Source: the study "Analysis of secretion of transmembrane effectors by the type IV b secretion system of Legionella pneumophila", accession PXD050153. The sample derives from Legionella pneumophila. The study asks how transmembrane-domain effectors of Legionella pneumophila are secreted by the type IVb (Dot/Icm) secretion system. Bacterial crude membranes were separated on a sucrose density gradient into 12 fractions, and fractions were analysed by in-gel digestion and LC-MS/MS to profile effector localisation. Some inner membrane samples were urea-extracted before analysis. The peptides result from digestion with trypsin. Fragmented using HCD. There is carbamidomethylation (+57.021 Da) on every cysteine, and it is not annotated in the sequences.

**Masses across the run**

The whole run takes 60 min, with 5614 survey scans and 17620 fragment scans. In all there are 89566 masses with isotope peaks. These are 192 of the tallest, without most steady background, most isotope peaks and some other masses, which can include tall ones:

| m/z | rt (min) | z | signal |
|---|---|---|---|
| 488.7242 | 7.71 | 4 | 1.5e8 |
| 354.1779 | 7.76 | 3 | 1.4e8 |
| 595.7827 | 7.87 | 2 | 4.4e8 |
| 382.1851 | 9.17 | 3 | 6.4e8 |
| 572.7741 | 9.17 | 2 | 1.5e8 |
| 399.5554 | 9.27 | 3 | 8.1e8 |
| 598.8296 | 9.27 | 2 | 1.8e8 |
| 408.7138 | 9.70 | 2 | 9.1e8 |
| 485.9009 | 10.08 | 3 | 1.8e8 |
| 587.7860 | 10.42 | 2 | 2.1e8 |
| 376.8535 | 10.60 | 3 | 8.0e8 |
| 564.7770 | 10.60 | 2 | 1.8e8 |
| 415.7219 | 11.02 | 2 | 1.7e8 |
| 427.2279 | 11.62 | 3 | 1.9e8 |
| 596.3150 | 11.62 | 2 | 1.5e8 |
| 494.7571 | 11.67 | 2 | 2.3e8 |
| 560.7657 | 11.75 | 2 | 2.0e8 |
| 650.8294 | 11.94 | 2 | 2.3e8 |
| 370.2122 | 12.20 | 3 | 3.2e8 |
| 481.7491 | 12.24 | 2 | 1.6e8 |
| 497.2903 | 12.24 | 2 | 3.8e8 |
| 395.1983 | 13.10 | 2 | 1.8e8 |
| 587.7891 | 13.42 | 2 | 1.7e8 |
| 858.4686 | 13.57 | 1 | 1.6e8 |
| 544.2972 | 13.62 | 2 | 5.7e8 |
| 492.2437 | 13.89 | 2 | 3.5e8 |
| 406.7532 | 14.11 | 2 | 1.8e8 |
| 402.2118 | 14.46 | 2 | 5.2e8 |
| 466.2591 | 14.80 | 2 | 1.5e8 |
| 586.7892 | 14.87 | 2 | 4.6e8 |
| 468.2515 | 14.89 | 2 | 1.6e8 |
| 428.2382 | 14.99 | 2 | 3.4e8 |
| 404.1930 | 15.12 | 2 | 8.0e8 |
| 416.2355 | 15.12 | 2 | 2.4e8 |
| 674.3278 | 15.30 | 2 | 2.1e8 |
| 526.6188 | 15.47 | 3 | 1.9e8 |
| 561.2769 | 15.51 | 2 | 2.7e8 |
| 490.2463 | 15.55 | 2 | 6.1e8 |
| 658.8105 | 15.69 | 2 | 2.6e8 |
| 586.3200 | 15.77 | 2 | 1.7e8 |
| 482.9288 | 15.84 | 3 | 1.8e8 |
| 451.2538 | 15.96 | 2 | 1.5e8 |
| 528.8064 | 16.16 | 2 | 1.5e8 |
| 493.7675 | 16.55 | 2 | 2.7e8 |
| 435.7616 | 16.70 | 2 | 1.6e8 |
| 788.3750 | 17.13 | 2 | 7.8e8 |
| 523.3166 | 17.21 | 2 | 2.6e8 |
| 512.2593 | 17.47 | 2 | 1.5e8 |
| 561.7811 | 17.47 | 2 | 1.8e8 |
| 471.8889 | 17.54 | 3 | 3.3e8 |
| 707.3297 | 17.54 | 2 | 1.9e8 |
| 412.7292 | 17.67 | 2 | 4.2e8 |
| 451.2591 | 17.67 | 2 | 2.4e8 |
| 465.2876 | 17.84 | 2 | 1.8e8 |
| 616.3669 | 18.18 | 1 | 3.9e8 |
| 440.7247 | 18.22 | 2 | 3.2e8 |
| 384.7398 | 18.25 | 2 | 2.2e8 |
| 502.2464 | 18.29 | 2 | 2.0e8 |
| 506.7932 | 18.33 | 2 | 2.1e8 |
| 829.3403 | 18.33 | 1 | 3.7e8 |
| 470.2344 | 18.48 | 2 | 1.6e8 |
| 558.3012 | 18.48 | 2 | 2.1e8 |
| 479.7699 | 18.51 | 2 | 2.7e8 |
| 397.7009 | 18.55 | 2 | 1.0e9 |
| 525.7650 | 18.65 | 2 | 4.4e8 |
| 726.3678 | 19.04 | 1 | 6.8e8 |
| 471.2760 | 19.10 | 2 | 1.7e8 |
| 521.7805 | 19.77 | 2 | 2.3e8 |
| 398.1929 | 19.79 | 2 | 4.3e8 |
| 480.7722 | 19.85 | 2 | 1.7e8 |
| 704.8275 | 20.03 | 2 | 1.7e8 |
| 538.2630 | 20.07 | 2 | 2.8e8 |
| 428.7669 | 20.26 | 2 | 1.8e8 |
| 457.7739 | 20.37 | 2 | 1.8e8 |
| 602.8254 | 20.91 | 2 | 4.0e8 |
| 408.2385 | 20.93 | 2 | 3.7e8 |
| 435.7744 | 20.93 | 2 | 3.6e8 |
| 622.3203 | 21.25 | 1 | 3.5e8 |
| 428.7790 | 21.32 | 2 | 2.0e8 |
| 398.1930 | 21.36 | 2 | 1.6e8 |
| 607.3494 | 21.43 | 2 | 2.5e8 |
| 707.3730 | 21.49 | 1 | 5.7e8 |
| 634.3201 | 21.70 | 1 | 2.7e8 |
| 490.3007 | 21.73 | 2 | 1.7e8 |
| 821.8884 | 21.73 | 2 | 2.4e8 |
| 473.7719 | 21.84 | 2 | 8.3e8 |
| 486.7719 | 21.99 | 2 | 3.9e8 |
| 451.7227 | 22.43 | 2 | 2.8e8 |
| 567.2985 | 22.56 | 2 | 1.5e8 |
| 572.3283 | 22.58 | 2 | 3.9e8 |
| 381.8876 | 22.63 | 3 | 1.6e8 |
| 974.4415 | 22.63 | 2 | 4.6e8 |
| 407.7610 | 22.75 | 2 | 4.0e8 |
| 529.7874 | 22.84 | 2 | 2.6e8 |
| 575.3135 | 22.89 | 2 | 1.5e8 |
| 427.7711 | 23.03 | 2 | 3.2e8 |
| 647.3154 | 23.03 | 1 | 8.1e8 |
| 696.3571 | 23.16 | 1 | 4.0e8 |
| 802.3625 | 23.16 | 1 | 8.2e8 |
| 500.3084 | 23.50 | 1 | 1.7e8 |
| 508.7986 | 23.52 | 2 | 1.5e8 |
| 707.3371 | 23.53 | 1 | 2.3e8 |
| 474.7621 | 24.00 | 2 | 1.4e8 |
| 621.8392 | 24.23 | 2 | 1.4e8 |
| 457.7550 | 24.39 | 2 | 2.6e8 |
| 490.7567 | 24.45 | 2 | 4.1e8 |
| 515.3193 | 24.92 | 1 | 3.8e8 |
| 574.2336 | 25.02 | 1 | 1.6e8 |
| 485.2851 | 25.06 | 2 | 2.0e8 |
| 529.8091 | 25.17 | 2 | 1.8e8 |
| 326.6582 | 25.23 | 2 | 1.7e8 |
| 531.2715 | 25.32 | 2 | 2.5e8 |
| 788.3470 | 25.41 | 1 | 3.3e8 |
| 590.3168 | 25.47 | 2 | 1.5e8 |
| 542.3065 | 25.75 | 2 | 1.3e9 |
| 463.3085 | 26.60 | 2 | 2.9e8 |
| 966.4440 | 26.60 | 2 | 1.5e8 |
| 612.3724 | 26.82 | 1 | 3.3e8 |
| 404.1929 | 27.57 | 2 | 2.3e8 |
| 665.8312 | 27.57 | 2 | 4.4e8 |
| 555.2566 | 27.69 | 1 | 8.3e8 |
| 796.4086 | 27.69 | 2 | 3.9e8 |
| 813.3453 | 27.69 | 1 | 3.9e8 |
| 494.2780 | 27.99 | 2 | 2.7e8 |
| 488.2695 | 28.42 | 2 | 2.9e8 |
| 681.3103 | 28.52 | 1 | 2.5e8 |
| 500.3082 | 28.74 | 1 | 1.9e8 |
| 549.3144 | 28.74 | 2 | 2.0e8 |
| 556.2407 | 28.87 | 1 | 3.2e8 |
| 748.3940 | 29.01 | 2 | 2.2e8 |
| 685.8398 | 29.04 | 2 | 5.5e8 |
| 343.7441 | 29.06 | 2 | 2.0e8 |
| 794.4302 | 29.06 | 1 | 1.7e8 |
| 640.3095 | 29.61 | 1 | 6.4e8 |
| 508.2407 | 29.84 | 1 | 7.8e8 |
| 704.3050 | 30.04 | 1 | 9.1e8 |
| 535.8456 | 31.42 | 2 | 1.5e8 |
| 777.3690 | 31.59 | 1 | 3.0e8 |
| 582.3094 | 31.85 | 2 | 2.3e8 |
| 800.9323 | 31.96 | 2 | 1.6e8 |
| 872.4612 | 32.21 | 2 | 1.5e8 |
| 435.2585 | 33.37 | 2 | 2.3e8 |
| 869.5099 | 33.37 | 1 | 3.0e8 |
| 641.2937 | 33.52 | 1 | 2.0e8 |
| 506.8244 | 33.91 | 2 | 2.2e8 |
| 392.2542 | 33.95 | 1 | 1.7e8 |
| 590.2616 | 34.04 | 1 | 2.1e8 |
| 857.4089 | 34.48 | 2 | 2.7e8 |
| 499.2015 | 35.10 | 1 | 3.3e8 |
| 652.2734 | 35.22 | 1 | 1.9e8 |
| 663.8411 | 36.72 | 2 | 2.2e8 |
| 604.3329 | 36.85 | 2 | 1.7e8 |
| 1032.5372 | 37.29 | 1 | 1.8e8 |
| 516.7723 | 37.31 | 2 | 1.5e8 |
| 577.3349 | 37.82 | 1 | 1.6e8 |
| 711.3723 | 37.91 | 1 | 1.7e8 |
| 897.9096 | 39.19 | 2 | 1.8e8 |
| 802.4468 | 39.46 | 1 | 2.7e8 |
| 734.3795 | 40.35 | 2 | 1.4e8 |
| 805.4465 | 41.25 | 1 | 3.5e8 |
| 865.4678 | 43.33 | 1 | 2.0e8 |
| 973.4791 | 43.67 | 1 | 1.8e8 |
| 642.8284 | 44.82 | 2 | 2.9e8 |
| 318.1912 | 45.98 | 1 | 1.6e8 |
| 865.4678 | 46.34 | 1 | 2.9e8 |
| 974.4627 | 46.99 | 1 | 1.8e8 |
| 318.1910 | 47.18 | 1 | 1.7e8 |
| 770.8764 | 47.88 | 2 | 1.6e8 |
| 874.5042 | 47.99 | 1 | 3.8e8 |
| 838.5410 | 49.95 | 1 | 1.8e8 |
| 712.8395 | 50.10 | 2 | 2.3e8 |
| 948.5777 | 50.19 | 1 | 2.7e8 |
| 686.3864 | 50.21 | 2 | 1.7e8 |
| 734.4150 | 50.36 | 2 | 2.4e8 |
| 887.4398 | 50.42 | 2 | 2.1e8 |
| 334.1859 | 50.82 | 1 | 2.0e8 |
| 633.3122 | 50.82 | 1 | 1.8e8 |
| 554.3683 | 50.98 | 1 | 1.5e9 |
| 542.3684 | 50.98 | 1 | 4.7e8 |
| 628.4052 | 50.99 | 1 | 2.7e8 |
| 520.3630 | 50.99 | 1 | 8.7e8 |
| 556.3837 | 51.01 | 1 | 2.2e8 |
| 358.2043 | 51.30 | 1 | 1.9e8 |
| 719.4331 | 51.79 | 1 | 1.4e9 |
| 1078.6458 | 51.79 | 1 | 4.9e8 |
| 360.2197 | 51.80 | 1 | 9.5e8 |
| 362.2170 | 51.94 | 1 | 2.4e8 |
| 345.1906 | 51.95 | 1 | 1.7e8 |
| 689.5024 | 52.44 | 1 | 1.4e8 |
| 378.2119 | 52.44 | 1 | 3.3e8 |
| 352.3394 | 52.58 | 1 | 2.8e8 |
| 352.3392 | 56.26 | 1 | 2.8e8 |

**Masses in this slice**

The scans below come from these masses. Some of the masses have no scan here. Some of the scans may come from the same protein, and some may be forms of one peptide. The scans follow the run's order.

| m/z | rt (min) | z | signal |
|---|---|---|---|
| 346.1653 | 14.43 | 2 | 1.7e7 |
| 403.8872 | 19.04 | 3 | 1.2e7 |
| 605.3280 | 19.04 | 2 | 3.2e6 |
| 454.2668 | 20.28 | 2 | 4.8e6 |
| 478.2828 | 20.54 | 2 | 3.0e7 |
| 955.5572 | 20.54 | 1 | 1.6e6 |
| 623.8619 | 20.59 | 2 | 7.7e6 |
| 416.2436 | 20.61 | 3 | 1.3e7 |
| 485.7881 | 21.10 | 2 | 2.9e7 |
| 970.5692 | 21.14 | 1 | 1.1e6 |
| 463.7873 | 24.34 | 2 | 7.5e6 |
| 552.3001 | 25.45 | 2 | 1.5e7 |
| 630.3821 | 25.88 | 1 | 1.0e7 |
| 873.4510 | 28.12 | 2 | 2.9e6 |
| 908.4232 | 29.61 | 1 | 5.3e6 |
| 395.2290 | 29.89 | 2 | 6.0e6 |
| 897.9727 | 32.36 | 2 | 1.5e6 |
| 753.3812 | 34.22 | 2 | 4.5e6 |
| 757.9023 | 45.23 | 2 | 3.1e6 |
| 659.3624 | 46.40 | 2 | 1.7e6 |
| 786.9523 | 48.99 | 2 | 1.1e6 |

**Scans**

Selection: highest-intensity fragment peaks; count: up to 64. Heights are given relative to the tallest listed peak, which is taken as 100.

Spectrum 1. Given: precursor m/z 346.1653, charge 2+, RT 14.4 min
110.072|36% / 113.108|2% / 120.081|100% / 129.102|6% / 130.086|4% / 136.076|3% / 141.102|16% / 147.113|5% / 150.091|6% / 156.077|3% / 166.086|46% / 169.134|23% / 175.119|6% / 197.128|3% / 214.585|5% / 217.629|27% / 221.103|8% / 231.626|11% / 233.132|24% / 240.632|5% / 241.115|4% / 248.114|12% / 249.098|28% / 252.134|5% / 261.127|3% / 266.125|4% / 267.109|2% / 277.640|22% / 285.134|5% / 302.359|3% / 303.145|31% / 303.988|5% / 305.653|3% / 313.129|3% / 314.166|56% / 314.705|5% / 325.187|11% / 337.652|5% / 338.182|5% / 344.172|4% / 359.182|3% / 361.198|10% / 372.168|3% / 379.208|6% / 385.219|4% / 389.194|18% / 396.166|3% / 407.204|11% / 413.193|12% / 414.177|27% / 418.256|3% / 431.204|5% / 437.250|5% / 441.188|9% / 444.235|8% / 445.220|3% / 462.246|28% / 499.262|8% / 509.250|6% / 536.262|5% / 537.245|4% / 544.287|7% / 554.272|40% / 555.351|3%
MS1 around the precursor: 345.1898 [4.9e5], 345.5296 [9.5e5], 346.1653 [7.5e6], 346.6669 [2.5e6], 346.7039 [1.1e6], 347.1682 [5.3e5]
Labelled peaks: none
Top candidate: no confident match

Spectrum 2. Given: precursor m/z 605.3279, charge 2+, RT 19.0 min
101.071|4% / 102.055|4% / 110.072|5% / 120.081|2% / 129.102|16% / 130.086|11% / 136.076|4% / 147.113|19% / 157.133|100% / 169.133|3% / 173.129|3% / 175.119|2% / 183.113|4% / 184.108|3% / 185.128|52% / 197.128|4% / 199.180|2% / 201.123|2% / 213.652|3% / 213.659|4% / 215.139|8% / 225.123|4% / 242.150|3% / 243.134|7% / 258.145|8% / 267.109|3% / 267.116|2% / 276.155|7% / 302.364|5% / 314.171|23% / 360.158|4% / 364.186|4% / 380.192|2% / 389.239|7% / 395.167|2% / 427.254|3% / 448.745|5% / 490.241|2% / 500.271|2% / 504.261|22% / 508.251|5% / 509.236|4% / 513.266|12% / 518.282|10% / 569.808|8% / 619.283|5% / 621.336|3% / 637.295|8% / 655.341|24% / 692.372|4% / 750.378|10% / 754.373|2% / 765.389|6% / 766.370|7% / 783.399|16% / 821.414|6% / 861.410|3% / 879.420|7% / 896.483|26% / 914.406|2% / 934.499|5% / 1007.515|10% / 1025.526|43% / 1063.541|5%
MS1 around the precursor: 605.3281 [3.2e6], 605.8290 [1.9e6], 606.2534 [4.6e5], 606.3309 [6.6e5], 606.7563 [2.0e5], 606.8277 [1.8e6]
Labelled peaks: [(101.07, "immonium Q"), (102.06, "immonium E"), (110.07, "immonium H"), (129.10, "y1-H2O"), (130.09, "y1-NH3"), (147.11, "y1"), (157.13, "a2"), (185.13, "b2"), (215.14, "int IE-CO"), (225.12, "int IE-H2O"), (242.15, "int LQ"), (243.13, "int IE"), (258.15, "y2-H2O"), (267.11, "int HE"), (276.16, "y2"), (314.17, "b3"), (380.19, "int HEL"), (389.24, "y3"), (395.17, "int QHE"), (427.25, "b4"), (448.75, "y7²⁺"), (500.27, "y4-H2O"), (504.26, "y8-H2O²⁺"), (508.25, "int ELQH"), (509.24, "int HELE"), (513.27, "y8²⁺"), (518.28, "y4"), (569.81, "y9²⁺"), (655.34, "y5"), (692.37, "b6"), (765.39, "y6-H2O"), (766.37, "y6-NH3"), (783.40, "y6"), (821.41, "b7"), (896.48, "y7"), (934.50, "b8"), (1007.52, "y8-H2O"), (1025.53, "y8"), (1063.54, "b9")]
Top candidate: AIELQHELEK (99%)
Protein: SidA (Q6RCR9)

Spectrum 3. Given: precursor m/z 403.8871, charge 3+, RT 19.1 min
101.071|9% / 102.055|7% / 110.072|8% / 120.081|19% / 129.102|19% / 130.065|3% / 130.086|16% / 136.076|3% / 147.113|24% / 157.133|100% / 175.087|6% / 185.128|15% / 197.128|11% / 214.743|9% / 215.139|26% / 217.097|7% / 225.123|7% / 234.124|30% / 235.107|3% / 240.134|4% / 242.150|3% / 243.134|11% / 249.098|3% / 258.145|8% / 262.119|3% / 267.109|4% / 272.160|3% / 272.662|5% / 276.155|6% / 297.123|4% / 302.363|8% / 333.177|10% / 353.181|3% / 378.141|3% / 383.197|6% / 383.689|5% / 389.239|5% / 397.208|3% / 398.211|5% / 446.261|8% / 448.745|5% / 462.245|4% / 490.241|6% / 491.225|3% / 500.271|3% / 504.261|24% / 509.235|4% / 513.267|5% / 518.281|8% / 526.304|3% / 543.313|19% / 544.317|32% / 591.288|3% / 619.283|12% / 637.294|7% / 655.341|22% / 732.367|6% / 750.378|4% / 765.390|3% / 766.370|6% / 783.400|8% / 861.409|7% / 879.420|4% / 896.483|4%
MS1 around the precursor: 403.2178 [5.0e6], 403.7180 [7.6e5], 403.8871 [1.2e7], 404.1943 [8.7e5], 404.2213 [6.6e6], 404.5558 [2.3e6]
The same neutral mass as scan 2, at another charge and at about the same time. The peaks in common include scan 2's y2, y3, y4, y5, y6, y7, y7²⁺ and y8²⁺.
Labelled peaks: [(101.07, "immonium Q"), (102.06, "immonium E"), (110.07, "immonium H"), (129.10, "y1-H2O"), (130.09, "y1-NH3"), (147.11, "y1"), (157.13, "a2"), (185.13, "b2"), (215.14, "int IE-CO"), (225.12, "int IE-H2O"), (242.15, "int LQ"), (243.13, "int IE"), (249.10, "int HE-H2O"), (258.15, "y2-H2O"), (267.11, "int HE"), (276.16, "y2"), (383.20, "y6-H2O²⁺"), (383.69, "y6-NH3²⁺"), (389.24, "y3"), (398.21, "parent-NH3³⁺"), (448.75, "y7²⁺"), (500.27, "y4-H2O"), (504.26, "y8-H2O²⁺"), (509.24, "int HELE"), (513.27, "y8²⁺"), (518.28, "y4"), (655.34, "y5"), (765.39, "y6-H2O"), (766.37, "y6-NH3"), (783.40, "y6"), (896.48, "y7")]
Top candidate: AIELQHELEK (99%)
Protein: SidA (Q6RCR9)

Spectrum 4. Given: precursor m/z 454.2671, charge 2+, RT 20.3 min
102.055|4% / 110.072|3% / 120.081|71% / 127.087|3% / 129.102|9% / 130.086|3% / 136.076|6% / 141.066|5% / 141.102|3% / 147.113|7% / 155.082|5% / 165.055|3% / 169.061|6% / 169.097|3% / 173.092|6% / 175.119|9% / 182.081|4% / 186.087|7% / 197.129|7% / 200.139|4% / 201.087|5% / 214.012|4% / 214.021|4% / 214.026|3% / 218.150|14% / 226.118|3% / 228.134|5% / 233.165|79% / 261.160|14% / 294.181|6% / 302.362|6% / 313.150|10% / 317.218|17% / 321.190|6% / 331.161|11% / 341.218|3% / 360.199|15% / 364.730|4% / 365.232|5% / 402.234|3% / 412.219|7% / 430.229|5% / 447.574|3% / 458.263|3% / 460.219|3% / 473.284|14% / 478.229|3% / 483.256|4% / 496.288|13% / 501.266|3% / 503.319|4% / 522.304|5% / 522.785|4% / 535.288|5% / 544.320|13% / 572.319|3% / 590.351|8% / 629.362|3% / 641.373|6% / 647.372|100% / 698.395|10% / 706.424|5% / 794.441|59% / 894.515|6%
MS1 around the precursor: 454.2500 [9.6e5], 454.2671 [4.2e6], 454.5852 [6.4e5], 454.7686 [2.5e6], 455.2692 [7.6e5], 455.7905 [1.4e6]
Labelled peaks: [(120.08, "immonium F"), (129.10, "y1-H2O"), (130.09, "y1-NH3"), (147.11, "y1"), (200.14, "y2-H2O"), (218.15, "y2"), (233.17, "a2"), (261.16, "b2"), (317.22, "y3"), (331.16, "int GSSV"), (503.32, "y5"), (590.35, "y6"), (629.36, "y7-H2O"), (647.37, "y7"), (794.44, "y8")]
Top candidate: IFGSSVVAK (99%)
Protein: Glutathione hydrolase proenzyme (ggt, A0A2S6F626)

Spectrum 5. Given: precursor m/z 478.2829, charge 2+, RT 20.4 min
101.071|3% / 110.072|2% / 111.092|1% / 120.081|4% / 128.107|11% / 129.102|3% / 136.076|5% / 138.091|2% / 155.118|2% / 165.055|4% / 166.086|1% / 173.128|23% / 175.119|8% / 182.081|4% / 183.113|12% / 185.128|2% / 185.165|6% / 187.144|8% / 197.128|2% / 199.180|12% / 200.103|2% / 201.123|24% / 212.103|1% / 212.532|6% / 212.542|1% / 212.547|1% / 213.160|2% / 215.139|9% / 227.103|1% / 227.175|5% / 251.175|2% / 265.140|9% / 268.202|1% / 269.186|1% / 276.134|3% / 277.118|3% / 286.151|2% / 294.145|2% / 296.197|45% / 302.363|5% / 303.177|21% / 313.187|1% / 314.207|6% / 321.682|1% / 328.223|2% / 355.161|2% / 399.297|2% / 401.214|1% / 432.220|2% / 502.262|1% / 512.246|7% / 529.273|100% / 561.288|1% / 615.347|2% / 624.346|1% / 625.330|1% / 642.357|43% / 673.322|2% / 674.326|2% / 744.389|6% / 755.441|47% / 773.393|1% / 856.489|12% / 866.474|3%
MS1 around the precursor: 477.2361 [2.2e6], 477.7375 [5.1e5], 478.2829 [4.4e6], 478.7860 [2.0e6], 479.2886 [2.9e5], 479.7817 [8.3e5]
Labelled peaks: [(101.07, "immonium Q"), (173.13, "a2"), (175.12, "y1"), (183.11, "b2-H2O"), (187.14, "int TI-CO"), (197.13, "int TI-H2O"), (199.18, "int IL-CO"), (201.12, "b2"), (215.14, "int TI"), (227.10, "int PE"), (227.18, "int IL"), (265.14, "y4²⁺"), (286.15, "y2-NH3"), (296.20, "b3-H2O"), (303.18, "y2"), (314.21, "b3"), (321.68, "y5²⁺"), (328.22, "int TIL"), (355.16, "int PEQ"), (432.22, "y3"), (512.25, "y4-NH3"), (529.27, "y4"), (624.35, "y5-H2O"), (625.33, "y5-NH3"), (642.36, "y5"), (755.44, "y6"), (856.49, "y7")]
Top candidate: VTILPEQR (99%)
Protein: Large ribosomal subunit protein bL27 (rpmA, Q5ZS69)

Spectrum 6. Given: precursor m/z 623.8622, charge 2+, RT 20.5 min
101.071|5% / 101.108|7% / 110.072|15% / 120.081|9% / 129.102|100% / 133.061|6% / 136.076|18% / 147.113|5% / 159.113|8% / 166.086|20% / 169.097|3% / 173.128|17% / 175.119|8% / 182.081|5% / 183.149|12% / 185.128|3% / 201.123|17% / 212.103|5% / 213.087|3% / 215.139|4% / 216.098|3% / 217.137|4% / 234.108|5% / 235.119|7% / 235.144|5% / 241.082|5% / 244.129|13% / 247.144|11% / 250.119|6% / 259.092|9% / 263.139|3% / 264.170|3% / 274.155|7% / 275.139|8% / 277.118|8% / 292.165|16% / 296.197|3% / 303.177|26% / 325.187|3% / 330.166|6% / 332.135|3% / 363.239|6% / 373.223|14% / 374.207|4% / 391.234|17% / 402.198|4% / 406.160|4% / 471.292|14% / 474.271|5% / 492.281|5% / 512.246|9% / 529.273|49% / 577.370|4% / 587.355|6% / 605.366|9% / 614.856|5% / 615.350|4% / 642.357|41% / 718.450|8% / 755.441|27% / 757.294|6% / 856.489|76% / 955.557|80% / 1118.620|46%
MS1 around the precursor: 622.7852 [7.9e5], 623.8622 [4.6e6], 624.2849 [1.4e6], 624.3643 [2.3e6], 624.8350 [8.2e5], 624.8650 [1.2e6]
Relative to scan 5, the neutral mass is about 291.16 Da heavier. Recurring here: that scan's y1, y2, y4, y5, y6 and y7. Shifted by that mass: that scan's b2 to 492.28 (b4 here), b3 to 605.37 (b5 here).
Labelled peaks: [(101.07, "immonium Q"), (101.11, "a1"), (136.08, "immonium Y"), (173.13, "int VT-CO"), (175.12, "y1"), (201.12, "int VT"), (215.14, "int TI"), (235.14, "int YV-CO"), (263.14, "int YV"), (264.17, "a2"), (274.16, "b2-H2O"), (275.14, "b2-NH3"), (292.17, "b2"), (303.18, "y2"), (363.24, "a3"), (373.22, "b3-H2O"), (374.21, "b3-NH3"), (391.23, "b3"), (474.27, "b4-H2O"), (492.28, "b4"), (512.25, "y4-NH3"), (529.27, "y4"), (577.37, "a5"), (587.36, "b5-H2O"), (605.37, "b5"), (614.86, "parent-H2O²⁺"), (615.35, "parent-NH3²⁺"), (642.36, "y5"), (718.45, "b6"), (755.44, "y6"), (856.49, "y7"), (955.56, "y8"), (1118.62, "y9")]
Top candidate: KYVTILPEQR (99%)
Protein: Large ribosomal subunit protein bL27 (rpmA, Q5ZS69)

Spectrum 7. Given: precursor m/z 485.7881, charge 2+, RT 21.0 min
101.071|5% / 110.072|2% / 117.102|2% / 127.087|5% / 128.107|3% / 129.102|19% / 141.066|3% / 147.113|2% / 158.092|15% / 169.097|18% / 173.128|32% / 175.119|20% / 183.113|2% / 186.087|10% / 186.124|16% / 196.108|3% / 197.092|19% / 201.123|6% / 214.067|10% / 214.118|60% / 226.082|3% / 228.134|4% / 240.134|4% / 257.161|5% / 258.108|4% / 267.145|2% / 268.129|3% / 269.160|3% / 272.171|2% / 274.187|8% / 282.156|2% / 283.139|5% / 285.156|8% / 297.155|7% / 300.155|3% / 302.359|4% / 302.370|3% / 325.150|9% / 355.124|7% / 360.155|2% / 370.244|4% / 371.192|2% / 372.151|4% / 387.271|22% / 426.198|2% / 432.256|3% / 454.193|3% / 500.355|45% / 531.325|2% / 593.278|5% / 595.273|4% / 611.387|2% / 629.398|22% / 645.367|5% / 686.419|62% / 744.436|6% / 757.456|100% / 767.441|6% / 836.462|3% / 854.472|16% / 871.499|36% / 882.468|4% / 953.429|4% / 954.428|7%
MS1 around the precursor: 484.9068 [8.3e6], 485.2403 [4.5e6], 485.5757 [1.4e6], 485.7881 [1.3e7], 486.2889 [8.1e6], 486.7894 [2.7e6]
Labelled peaks: [(158.09, "y1-NH3"), (175.12, "y1"), (186.09, "int NA"), (186.12, "a2"), (196.11, "b2-H2O"), (197.09, "b2-NH3"), (214.12, "b2"), (257.16, "a3"), (258.11, "int AGE"), (267.15, "b3-H2O"), (268.13, "b3-NH3"), (274.19, "y2"), (285.16, "b3"), (300.16, "int GEI"), (325.15, "b4-NH3"), (370.24, "y3-NH3"), (371.19, "int AGEI"), (372.15, "int NAGE"), (387.27, "y3"), (454.19, "b5-NH3"), (500.36, "y4"), (611.39, "y5-H2O"), (629.40, "y5"), (686.42, "y6"), (757.46, "y7"), (854.47, "y8-NH3"), (871.50, "y8")]
Top candidate: VNAGEIIVR (99%)
Protein: Large ribosomal subunit protein bL27 (rpmA, Q5ZS69)

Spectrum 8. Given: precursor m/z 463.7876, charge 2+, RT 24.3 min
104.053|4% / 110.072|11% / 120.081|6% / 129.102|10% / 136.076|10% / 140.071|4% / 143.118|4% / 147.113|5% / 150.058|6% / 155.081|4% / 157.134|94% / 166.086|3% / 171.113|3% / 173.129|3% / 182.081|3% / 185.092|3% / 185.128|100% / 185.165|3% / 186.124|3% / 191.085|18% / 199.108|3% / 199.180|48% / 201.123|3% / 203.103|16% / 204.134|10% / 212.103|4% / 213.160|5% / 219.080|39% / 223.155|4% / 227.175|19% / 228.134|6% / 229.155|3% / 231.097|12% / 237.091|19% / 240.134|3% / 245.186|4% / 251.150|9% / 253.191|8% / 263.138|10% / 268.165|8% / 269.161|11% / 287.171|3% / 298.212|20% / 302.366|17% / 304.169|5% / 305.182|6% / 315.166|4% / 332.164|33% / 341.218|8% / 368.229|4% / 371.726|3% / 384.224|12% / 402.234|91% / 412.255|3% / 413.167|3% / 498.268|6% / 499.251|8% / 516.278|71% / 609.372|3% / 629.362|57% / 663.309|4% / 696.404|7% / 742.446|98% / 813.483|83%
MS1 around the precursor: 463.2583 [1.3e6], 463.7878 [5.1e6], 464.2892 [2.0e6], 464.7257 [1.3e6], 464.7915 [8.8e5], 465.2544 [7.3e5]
Labelled peaks: [(129.10, "y1-H2O"), (147.11, "y1"), (157.13, "a2"), (171.11, "int PT-CO"), (185.13, "b2"), (186.12, "y2-H2O"), (199.11, "int PT"), (199.18, "int LI-CO"), (204.13, "y2"), (212.10, "int NP"), (227.18, "int LI"), (228.13, "int IN"), (287.17, "y3-H2O"), (298.21, "b3"), (305.18, "y3"), (341.22, "int LIN"), (371.73, "y7²⁺"), (384.22, "y4-H2O"), (402.23, "y4"), (412.26, "int ALIN"), (498.27, "y5-H2O"), (499.25, "y5-NH3"), (516.28, "y5"), (629.36, "y6"), (742.45, "y7"), (813.48, "y8")]
Top candidate: IALINPTGK (99%)
Protein: SidA (Q6RCR9)

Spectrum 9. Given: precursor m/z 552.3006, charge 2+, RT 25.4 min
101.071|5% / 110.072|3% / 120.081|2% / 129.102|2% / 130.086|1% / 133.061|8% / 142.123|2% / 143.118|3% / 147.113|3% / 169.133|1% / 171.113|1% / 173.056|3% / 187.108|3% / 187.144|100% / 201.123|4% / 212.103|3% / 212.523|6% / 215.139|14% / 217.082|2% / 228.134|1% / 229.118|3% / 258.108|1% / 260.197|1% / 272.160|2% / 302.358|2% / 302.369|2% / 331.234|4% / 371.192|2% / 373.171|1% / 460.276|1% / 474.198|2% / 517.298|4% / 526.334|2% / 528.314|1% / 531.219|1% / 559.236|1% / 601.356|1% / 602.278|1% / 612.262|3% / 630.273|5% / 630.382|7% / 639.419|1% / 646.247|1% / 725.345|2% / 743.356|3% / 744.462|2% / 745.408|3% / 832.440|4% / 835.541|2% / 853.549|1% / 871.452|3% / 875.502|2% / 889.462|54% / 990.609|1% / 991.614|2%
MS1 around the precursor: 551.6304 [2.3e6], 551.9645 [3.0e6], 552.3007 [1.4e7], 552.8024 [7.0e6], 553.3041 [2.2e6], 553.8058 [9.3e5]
Labelled peaks: [(129.10, "y1-H2O"), (130.09, "y1-NH3"), (143.12, "int IG-CO"), (147.11, "y1"), (171.11, "int IG"), (187.14, "a2"), (201.12, "int DL-CO"), (215.14, "b2"), (229.12, "int DL"), (258.11, "int GEA"), (260.20, "y2"), (272.16, "b3"), (331.23, "y3"), (371.19, "int LGEA"), (373.17, "int IGSD"), (460.28, "y4"), (517.30, "y5"), (630.38, "y6"), (745.41, "y7"), (832.44, "y8"), (871.45, "y9-H2O"), (889.46, "y9")]
Top candidate: TIGSDLGEAIK (99%)
Protein: Sec-independent protein translocase protein TatA (tatA, Q5X0X3)

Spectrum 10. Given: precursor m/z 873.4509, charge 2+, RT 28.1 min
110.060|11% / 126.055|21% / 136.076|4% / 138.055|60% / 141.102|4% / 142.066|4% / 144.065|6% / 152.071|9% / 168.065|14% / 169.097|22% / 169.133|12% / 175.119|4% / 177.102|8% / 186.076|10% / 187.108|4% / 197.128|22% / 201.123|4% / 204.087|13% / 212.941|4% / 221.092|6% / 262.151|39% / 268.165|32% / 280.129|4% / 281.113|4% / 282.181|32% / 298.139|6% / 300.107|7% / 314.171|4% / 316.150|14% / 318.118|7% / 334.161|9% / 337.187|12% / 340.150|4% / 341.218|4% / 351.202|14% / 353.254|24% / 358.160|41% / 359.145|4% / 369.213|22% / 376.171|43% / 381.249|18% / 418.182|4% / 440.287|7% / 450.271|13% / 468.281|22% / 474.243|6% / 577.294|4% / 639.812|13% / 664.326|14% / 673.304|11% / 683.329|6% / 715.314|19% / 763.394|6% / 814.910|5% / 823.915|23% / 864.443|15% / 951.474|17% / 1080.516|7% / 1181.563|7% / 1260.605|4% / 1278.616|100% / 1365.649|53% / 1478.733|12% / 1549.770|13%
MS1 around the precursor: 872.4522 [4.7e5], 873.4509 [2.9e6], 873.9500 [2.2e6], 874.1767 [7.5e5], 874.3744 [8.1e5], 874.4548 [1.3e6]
Labelled peaks: [(141.10, "int PA-CO"), (169.10, "int PA"), (169.13, "a2"), (175.12, "y1"), (187.11, "int VS"), (197.13, "b2"), (201.12, "int LS"), (262.15, "y2"), (268.17, "b3"), (282.18, "int PAL"), (298.14, "int SLD-H2O"), (316.15, "int SLD"), (353.25, "a4"), (369.21, "int PALS"), (381.25, "b4"), (440.29, "a5"), (450.27, "b5-H2O"), (468.28, "b5"), (577.29, "y5"), (639.81, "y12²⁺"), (664.33, "y6"), (683.33, "y13²⁺"), (763.39, "y7"), (814.91, "y16-H2O²⁺"), (823.92, "y16²⁺"), (864.44, "y8"), (951.47, "y9"), (1080.52, "y10"), (1181.56, "y11"), (1260.61, "y12-H2O"), (1278.62, "y12"), (1365.65, "y13"), (1478.73, "y14"), (1549.77, "y15")]
Top candidate: VPALSPTESTVSSLDSR (99%)
Protein: SidA (Q6RCR9)

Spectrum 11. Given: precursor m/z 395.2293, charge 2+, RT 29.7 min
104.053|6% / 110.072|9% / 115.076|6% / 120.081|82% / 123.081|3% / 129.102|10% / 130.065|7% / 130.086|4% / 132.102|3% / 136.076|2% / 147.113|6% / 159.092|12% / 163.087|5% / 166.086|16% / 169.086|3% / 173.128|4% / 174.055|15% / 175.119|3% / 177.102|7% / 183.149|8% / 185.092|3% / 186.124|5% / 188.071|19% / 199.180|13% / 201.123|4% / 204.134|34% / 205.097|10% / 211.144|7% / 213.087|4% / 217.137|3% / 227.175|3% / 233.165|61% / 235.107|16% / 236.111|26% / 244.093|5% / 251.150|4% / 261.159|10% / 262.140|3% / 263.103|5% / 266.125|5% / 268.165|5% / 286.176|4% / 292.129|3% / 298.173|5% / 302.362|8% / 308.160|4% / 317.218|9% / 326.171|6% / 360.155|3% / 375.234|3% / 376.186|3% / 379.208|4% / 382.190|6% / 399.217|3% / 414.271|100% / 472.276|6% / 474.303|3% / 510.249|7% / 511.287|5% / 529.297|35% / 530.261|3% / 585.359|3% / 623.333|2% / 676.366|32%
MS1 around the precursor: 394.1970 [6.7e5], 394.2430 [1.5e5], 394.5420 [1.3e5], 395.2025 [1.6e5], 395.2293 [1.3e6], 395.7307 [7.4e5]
Labelled peaks: [(120.08, "immonium F"), (129.10, "y1-H2O"), (130.09, "y1-NH3"), (147.11, "y1"), (183.15, "int PL-CO"), (185.09, "int DP-CO"), (186.12, "y2-H2O"), (204.13, "y2"), (211.14, "int PL"), (213.09, "int DP"), (233.17, "a2"), (235.11, "int FD-CO"), (261.16, "b2"), (263.10, "int FD"), (268.17, "int PLG"), (317.22, "y3"), (326.17, "int DPL"), (360.16, "int FDP"), (376.19, "b3"), (414.27, "y4"), (511.29, "y5-H2O"), (529.30, "y5"), (676.37, "y6")]
Top candidate: LFDPLGK (98%)
Protein: Ubiquitinating/deubiquitinating enzyme SdeA (sdeA, Q5ZTK4)

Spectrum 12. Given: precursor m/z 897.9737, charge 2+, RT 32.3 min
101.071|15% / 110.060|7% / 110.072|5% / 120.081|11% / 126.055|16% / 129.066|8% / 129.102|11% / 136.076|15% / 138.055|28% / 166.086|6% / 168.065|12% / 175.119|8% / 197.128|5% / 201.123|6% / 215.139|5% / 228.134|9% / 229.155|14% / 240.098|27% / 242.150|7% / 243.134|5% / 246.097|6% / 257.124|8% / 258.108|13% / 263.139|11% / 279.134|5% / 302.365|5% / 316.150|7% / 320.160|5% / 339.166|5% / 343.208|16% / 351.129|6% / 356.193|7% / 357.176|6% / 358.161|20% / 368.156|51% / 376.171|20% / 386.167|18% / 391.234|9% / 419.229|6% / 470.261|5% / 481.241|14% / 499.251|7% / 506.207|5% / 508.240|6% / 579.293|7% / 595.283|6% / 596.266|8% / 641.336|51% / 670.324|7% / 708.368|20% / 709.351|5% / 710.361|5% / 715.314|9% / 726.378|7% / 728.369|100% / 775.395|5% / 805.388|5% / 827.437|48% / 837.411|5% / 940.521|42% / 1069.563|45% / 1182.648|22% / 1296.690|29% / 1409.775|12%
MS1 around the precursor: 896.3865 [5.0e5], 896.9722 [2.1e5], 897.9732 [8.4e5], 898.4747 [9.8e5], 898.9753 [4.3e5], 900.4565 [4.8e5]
Labelled peaks: [(101.07, "immonium Q"), (175.12, "y1"), (215.14, "int LE-CO"), (228.13, "int LN"), (240.10, "b2-H2O"), (242.15, "int QL"), (243.13, "int LE"), (257.12, "int QQ"), (258.11, "b2"), (339.17, "int NLE-H2O"), (343.21, "y3"), (356.19, "int QLN"), (357.18, "int NLE"), (368.16, "b3-H2O"), (386.17, "b3"), (470.26, "int LNLE"), (481.24, "b4-H2O"), (499.25, "b4"), (595.28, "b5-H2O"), (596.27, "b5-NH3"), (641.34, "y6"), (708.37, "b6-H2O"), (709.35, "b6-NH3"), (710.36, "y7-H2O"), (726.38, "b6"), (728.37, "y7"), (827.44, "y8"), (837.41, "b7-H2O"), (940.52, "y9"), (1069.56, "y10"), (1182.65, "y11"), (1296.69, "y12"), (1409.78, "y13")]
Top candidate: EQQLNLELVSPSNPAR (99%)
Protein: SidA (Q6RCR9)

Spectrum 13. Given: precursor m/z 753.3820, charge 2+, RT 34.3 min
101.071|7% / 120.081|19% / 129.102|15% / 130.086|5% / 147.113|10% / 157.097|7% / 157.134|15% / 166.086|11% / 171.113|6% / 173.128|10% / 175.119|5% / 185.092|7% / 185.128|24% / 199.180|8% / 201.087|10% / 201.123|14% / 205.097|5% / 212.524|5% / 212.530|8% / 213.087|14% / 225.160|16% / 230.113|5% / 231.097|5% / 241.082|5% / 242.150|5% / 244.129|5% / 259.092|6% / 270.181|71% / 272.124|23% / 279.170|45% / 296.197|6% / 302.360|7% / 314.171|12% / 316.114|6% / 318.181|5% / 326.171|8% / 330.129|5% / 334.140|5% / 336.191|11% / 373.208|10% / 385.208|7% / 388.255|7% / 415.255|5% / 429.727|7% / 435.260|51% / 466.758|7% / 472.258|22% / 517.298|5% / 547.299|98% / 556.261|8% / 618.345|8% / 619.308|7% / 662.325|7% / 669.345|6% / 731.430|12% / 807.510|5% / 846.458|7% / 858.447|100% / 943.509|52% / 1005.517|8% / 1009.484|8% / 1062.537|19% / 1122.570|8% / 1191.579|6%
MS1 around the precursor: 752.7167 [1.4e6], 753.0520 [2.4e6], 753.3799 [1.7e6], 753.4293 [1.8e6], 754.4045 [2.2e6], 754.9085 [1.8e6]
Labelled peaks: [(101.07, "immonium Q"), (120.08, "immonium F"), (157.13, "a2"), (175.12, "y1"), (185.13, "b2"), (314.17, "b3"), (316.11, "int EEG"), (330.13, "int AEE"), (334.14, "int EGF"), (429.73, "y7²⁺"), (547.30, "y4"), (662.33, "y5"), (858.45, "y7"), (1005.52, "y8"), (1062.54, "y9"), (1191.58, "y10")]
Top candidate: LAEEGFPVDPQFR as its M+1 isotope (90%)
Protein: Glutathione hydrolase proenzyme (ggt, A0A2S6F626)

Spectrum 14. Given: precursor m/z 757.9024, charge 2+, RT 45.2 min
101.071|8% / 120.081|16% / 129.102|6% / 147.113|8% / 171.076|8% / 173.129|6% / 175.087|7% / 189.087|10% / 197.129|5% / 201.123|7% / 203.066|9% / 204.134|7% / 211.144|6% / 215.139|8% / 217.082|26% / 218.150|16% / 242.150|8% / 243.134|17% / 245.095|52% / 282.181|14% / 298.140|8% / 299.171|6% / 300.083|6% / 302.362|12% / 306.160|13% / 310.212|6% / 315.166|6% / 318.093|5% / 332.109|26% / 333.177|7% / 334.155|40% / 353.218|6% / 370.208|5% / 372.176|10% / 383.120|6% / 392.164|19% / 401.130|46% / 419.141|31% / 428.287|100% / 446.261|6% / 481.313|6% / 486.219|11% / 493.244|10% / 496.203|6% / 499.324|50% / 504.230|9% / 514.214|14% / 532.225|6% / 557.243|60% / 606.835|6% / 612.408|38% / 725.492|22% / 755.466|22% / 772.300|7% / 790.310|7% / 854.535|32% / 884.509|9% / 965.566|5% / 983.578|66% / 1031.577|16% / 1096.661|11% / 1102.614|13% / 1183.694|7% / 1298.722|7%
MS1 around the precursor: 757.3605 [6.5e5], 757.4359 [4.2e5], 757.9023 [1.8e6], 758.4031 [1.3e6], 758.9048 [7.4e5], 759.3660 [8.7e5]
Labelled peaks: [(129.10, "y1-H2O"), (147.11, "y1"), (189.09, "a2"), (201.12, "y2-NH3"), (203.07, "int DS"), (211.14, "int PL"), (215.14, "int IE-CO"), (217.08, "b2"), (218.15, "y2"), (243.13, "int IE"), (282.18, "int IAP"), (300.08, "int DDS-H2O"), (318.09, "int DDS"), (332.11, "b3"), (353.22, "int APLA"), (372.18, "int IEE"), (401.13, "b4-H2O"), (419.14, "b4"), (428.29, "y4"), (499.32, "y5"), (504.23, "a5"), (514.21, "b5-H2O"), (532.23, "b5"), (612.41, "y6"), (725.49, "y7"), (772.30, "b7-H2O"), (790.31, "b7"), (854.54, "y8"), (965.57, "y9-H2O"), (983.58, "y9"), (1096.66, "y10"), (1183.69, "y11"), (1298.72, "y12")]
Top candidate: TDDSIEEIIAPLAK (99%)
Protein: SidA (Q6RCR9)

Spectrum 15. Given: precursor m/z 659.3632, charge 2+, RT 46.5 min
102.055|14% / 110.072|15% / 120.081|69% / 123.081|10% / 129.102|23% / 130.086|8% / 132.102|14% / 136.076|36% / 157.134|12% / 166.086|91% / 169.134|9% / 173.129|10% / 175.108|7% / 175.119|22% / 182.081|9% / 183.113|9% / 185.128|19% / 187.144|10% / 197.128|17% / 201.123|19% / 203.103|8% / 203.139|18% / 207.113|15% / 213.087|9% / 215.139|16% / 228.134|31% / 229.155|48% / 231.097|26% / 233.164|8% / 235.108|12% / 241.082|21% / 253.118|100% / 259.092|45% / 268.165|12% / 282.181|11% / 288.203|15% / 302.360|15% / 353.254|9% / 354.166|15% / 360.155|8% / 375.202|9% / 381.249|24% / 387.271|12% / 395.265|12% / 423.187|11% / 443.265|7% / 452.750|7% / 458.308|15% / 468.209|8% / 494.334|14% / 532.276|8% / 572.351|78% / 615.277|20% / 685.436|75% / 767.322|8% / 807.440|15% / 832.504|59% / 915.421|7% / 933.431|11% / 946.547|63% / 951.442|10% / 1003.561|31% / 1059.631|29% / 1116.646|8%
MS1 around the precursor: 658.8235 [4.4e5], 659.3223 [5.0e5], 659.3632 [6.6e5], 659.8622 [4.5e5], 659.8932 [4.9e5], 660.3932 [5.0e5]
Labelled peaks: [(102.06, "a1"), (120.08, "immonium F"), (175.12, "y1"), (228.13, "int LN"), (231.10, "a2"), (241.08, "b2-H2O"), (259.09, "b2"), (288.20, "y2"), (354.17, "b3-H2O"), (375.20, "int LNF"), (387.27, "y3"), (458.31, "y4"), (468.21, "b4-H2O"), (572.35, "y5"), (615.28, "b5-H2O"), (685.44, "y6"), (832.50, "y7"), (946.55, "y8"), (1059.63, "y9")]
Top candidate: EELNFINAVLR (99%)
Protein: SidA (Q6RCR9)

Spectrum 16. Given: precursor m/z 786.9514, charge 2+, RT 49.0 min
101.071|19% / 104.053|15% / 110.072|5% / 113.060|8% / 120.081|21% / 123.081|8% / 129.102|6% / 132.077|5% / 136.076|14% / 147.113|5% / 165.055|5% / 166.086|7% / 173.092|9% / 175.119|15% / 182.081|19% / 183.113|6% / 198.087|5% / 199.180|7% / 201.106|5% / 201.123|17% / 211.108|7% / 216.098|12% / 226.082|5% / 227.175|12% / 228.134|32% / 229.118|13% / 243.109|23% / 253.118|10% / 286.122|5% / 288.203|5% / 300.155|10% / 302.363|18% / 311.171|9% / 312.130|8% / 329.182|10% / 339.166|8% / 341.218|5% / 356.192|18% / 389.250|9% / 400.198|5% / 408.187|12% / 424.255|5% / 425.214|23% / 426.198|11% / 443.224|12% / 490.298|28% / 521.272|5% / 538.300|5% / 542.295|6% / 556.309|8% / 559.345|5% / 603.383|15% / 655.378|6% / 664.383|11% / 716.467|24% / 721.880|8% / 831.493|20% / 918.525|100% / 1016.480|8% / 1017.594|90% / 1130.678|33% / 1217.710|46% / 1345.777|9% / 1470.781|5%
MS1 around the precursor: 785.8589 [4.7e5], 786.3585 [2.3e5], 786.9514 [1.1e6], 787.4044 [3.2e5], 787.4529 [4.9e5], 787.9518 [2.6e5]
Labelled peaks: [(101.07, "immonium Q"), (175.12, "y1"), (183.11, "int SL-H2O"), (198.09, "int QS-H2O"), (199.18, "int LI-CO"), (201.12, "int SL"), (211.11, "b2-NH3"), (216.10, "int QS"), (227.18, "int LI"), (228.13, "b2"), (229.12, "int DL"), (243.11, "int NQ"), (288.20, "y2"), (311.17, "int QSL-H2O"), (329.18, "int QSL"), (339.17, "b3-NH3"), (356.19, "b3"), (389.25, "y3"), (425.21, "b4-H2O"), (426.20, "b4-NH3"), (443.22, "b4"), (490.30, "y4"), (538.30, "b5-H2O"), (556.31, "b5"), (603.38, "y5"), (655.38, "b6"), (664.38, "y12-H2O²⁺"), (716.47, "y6"), (831.49, "y7"), (918.53, "y8"), (1017.59, "y9"), (1130.68, "y10"), (1217.71, "y11"), (1345.78, "y12")]
Top candidate: INQSLVSDLITTIR (99%)
Protein: Ubiquitinating/deubiquitinating enzyme SdeA (sdeA, Q5ZTK4)

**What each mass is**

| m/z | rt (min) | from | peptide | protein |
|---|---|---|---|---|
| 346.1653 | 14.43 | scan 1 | not assigned | - |
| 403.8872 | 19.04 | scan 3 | AIELQHELEK | SidA (Q6RCR9) |
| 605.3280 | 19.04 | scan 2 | AIELQHELEK | SidA (Q6RCR9) |
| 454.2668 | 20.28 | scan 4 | IFGSSVVAK | ggt |
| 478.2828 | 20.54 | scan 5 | VTILPEQR | rpmA |
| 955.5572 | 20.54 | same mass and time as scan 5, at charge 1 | VTILPEQR | rpmA |
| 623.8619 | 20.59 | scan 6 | KYVTILPEQR | rpmA |
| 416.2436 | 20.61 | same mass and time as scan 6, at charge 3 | KYVTILPEQR | rpmA |
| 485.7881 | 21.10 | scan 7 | VNAGEIIVR | rpmA |
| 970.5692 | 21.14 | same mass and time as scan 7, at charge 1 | VNAGEIIVR | rpmA |
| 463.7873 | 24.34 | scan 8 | IALINPTGK | SidA (Q6RCR9) |
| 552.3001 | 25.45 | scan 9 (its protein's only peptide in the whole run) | TIGSDLGEAIK | tatA (rests on one peptide) |
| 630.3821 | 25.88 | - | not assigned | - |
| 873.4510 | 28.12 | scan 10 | VPALSPTESTVSSLDSR | SidA (Q6RCR9) |
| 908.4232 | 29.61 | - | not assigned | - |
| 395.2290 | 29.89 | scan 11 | LFDPLGK | sdeA |
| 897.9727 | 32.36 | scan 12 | EQQLNLELVSPSNPAR | SidA (Q6RCR9) |
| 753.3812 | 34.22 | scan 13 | LAEEGFPVDPQFR as its M+1 isotope | ggt |
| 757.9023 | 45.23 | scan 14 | TDDSIEEIIAPLAK | SidA (Q6RCR9) |
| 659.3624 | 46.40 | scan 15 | EELNFINAVLR | SidA (Q6RCR9) |
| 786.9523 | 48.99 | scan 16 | INQSLVSDLITTIR | sdeA |

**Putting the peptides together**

- Scans 2, 3, 8, 10, 12, 14 and 15: 6 peptides of SidA (Q6RCR9). These scans cover residues 184-193, 206-216, 251-259, 280-293, 392-407 and 419-435 of its 474 residues.
- Scans 4 and 13: 2 peptides of Glutathione hydrolase proenzyme (ggt, A0A2S6F626). These scans cover residues 161-173 and 396-404 of its 574 residues.
- Scans 5, 6 and 7: 3 peptides of Large ribosomal subunit protein bL27 (rpmA, Q5ZS69). These scans cover residues 31-39 and 78-87 of its 92 residues.
- Scans 11 and 16: 2 peptides of Ubiquitinating/deubiquitinating enzyme SdeA (sdeA, Q5ZTK4). These scans cover residues 78-84 and 1249-1262 of its 1499 residues.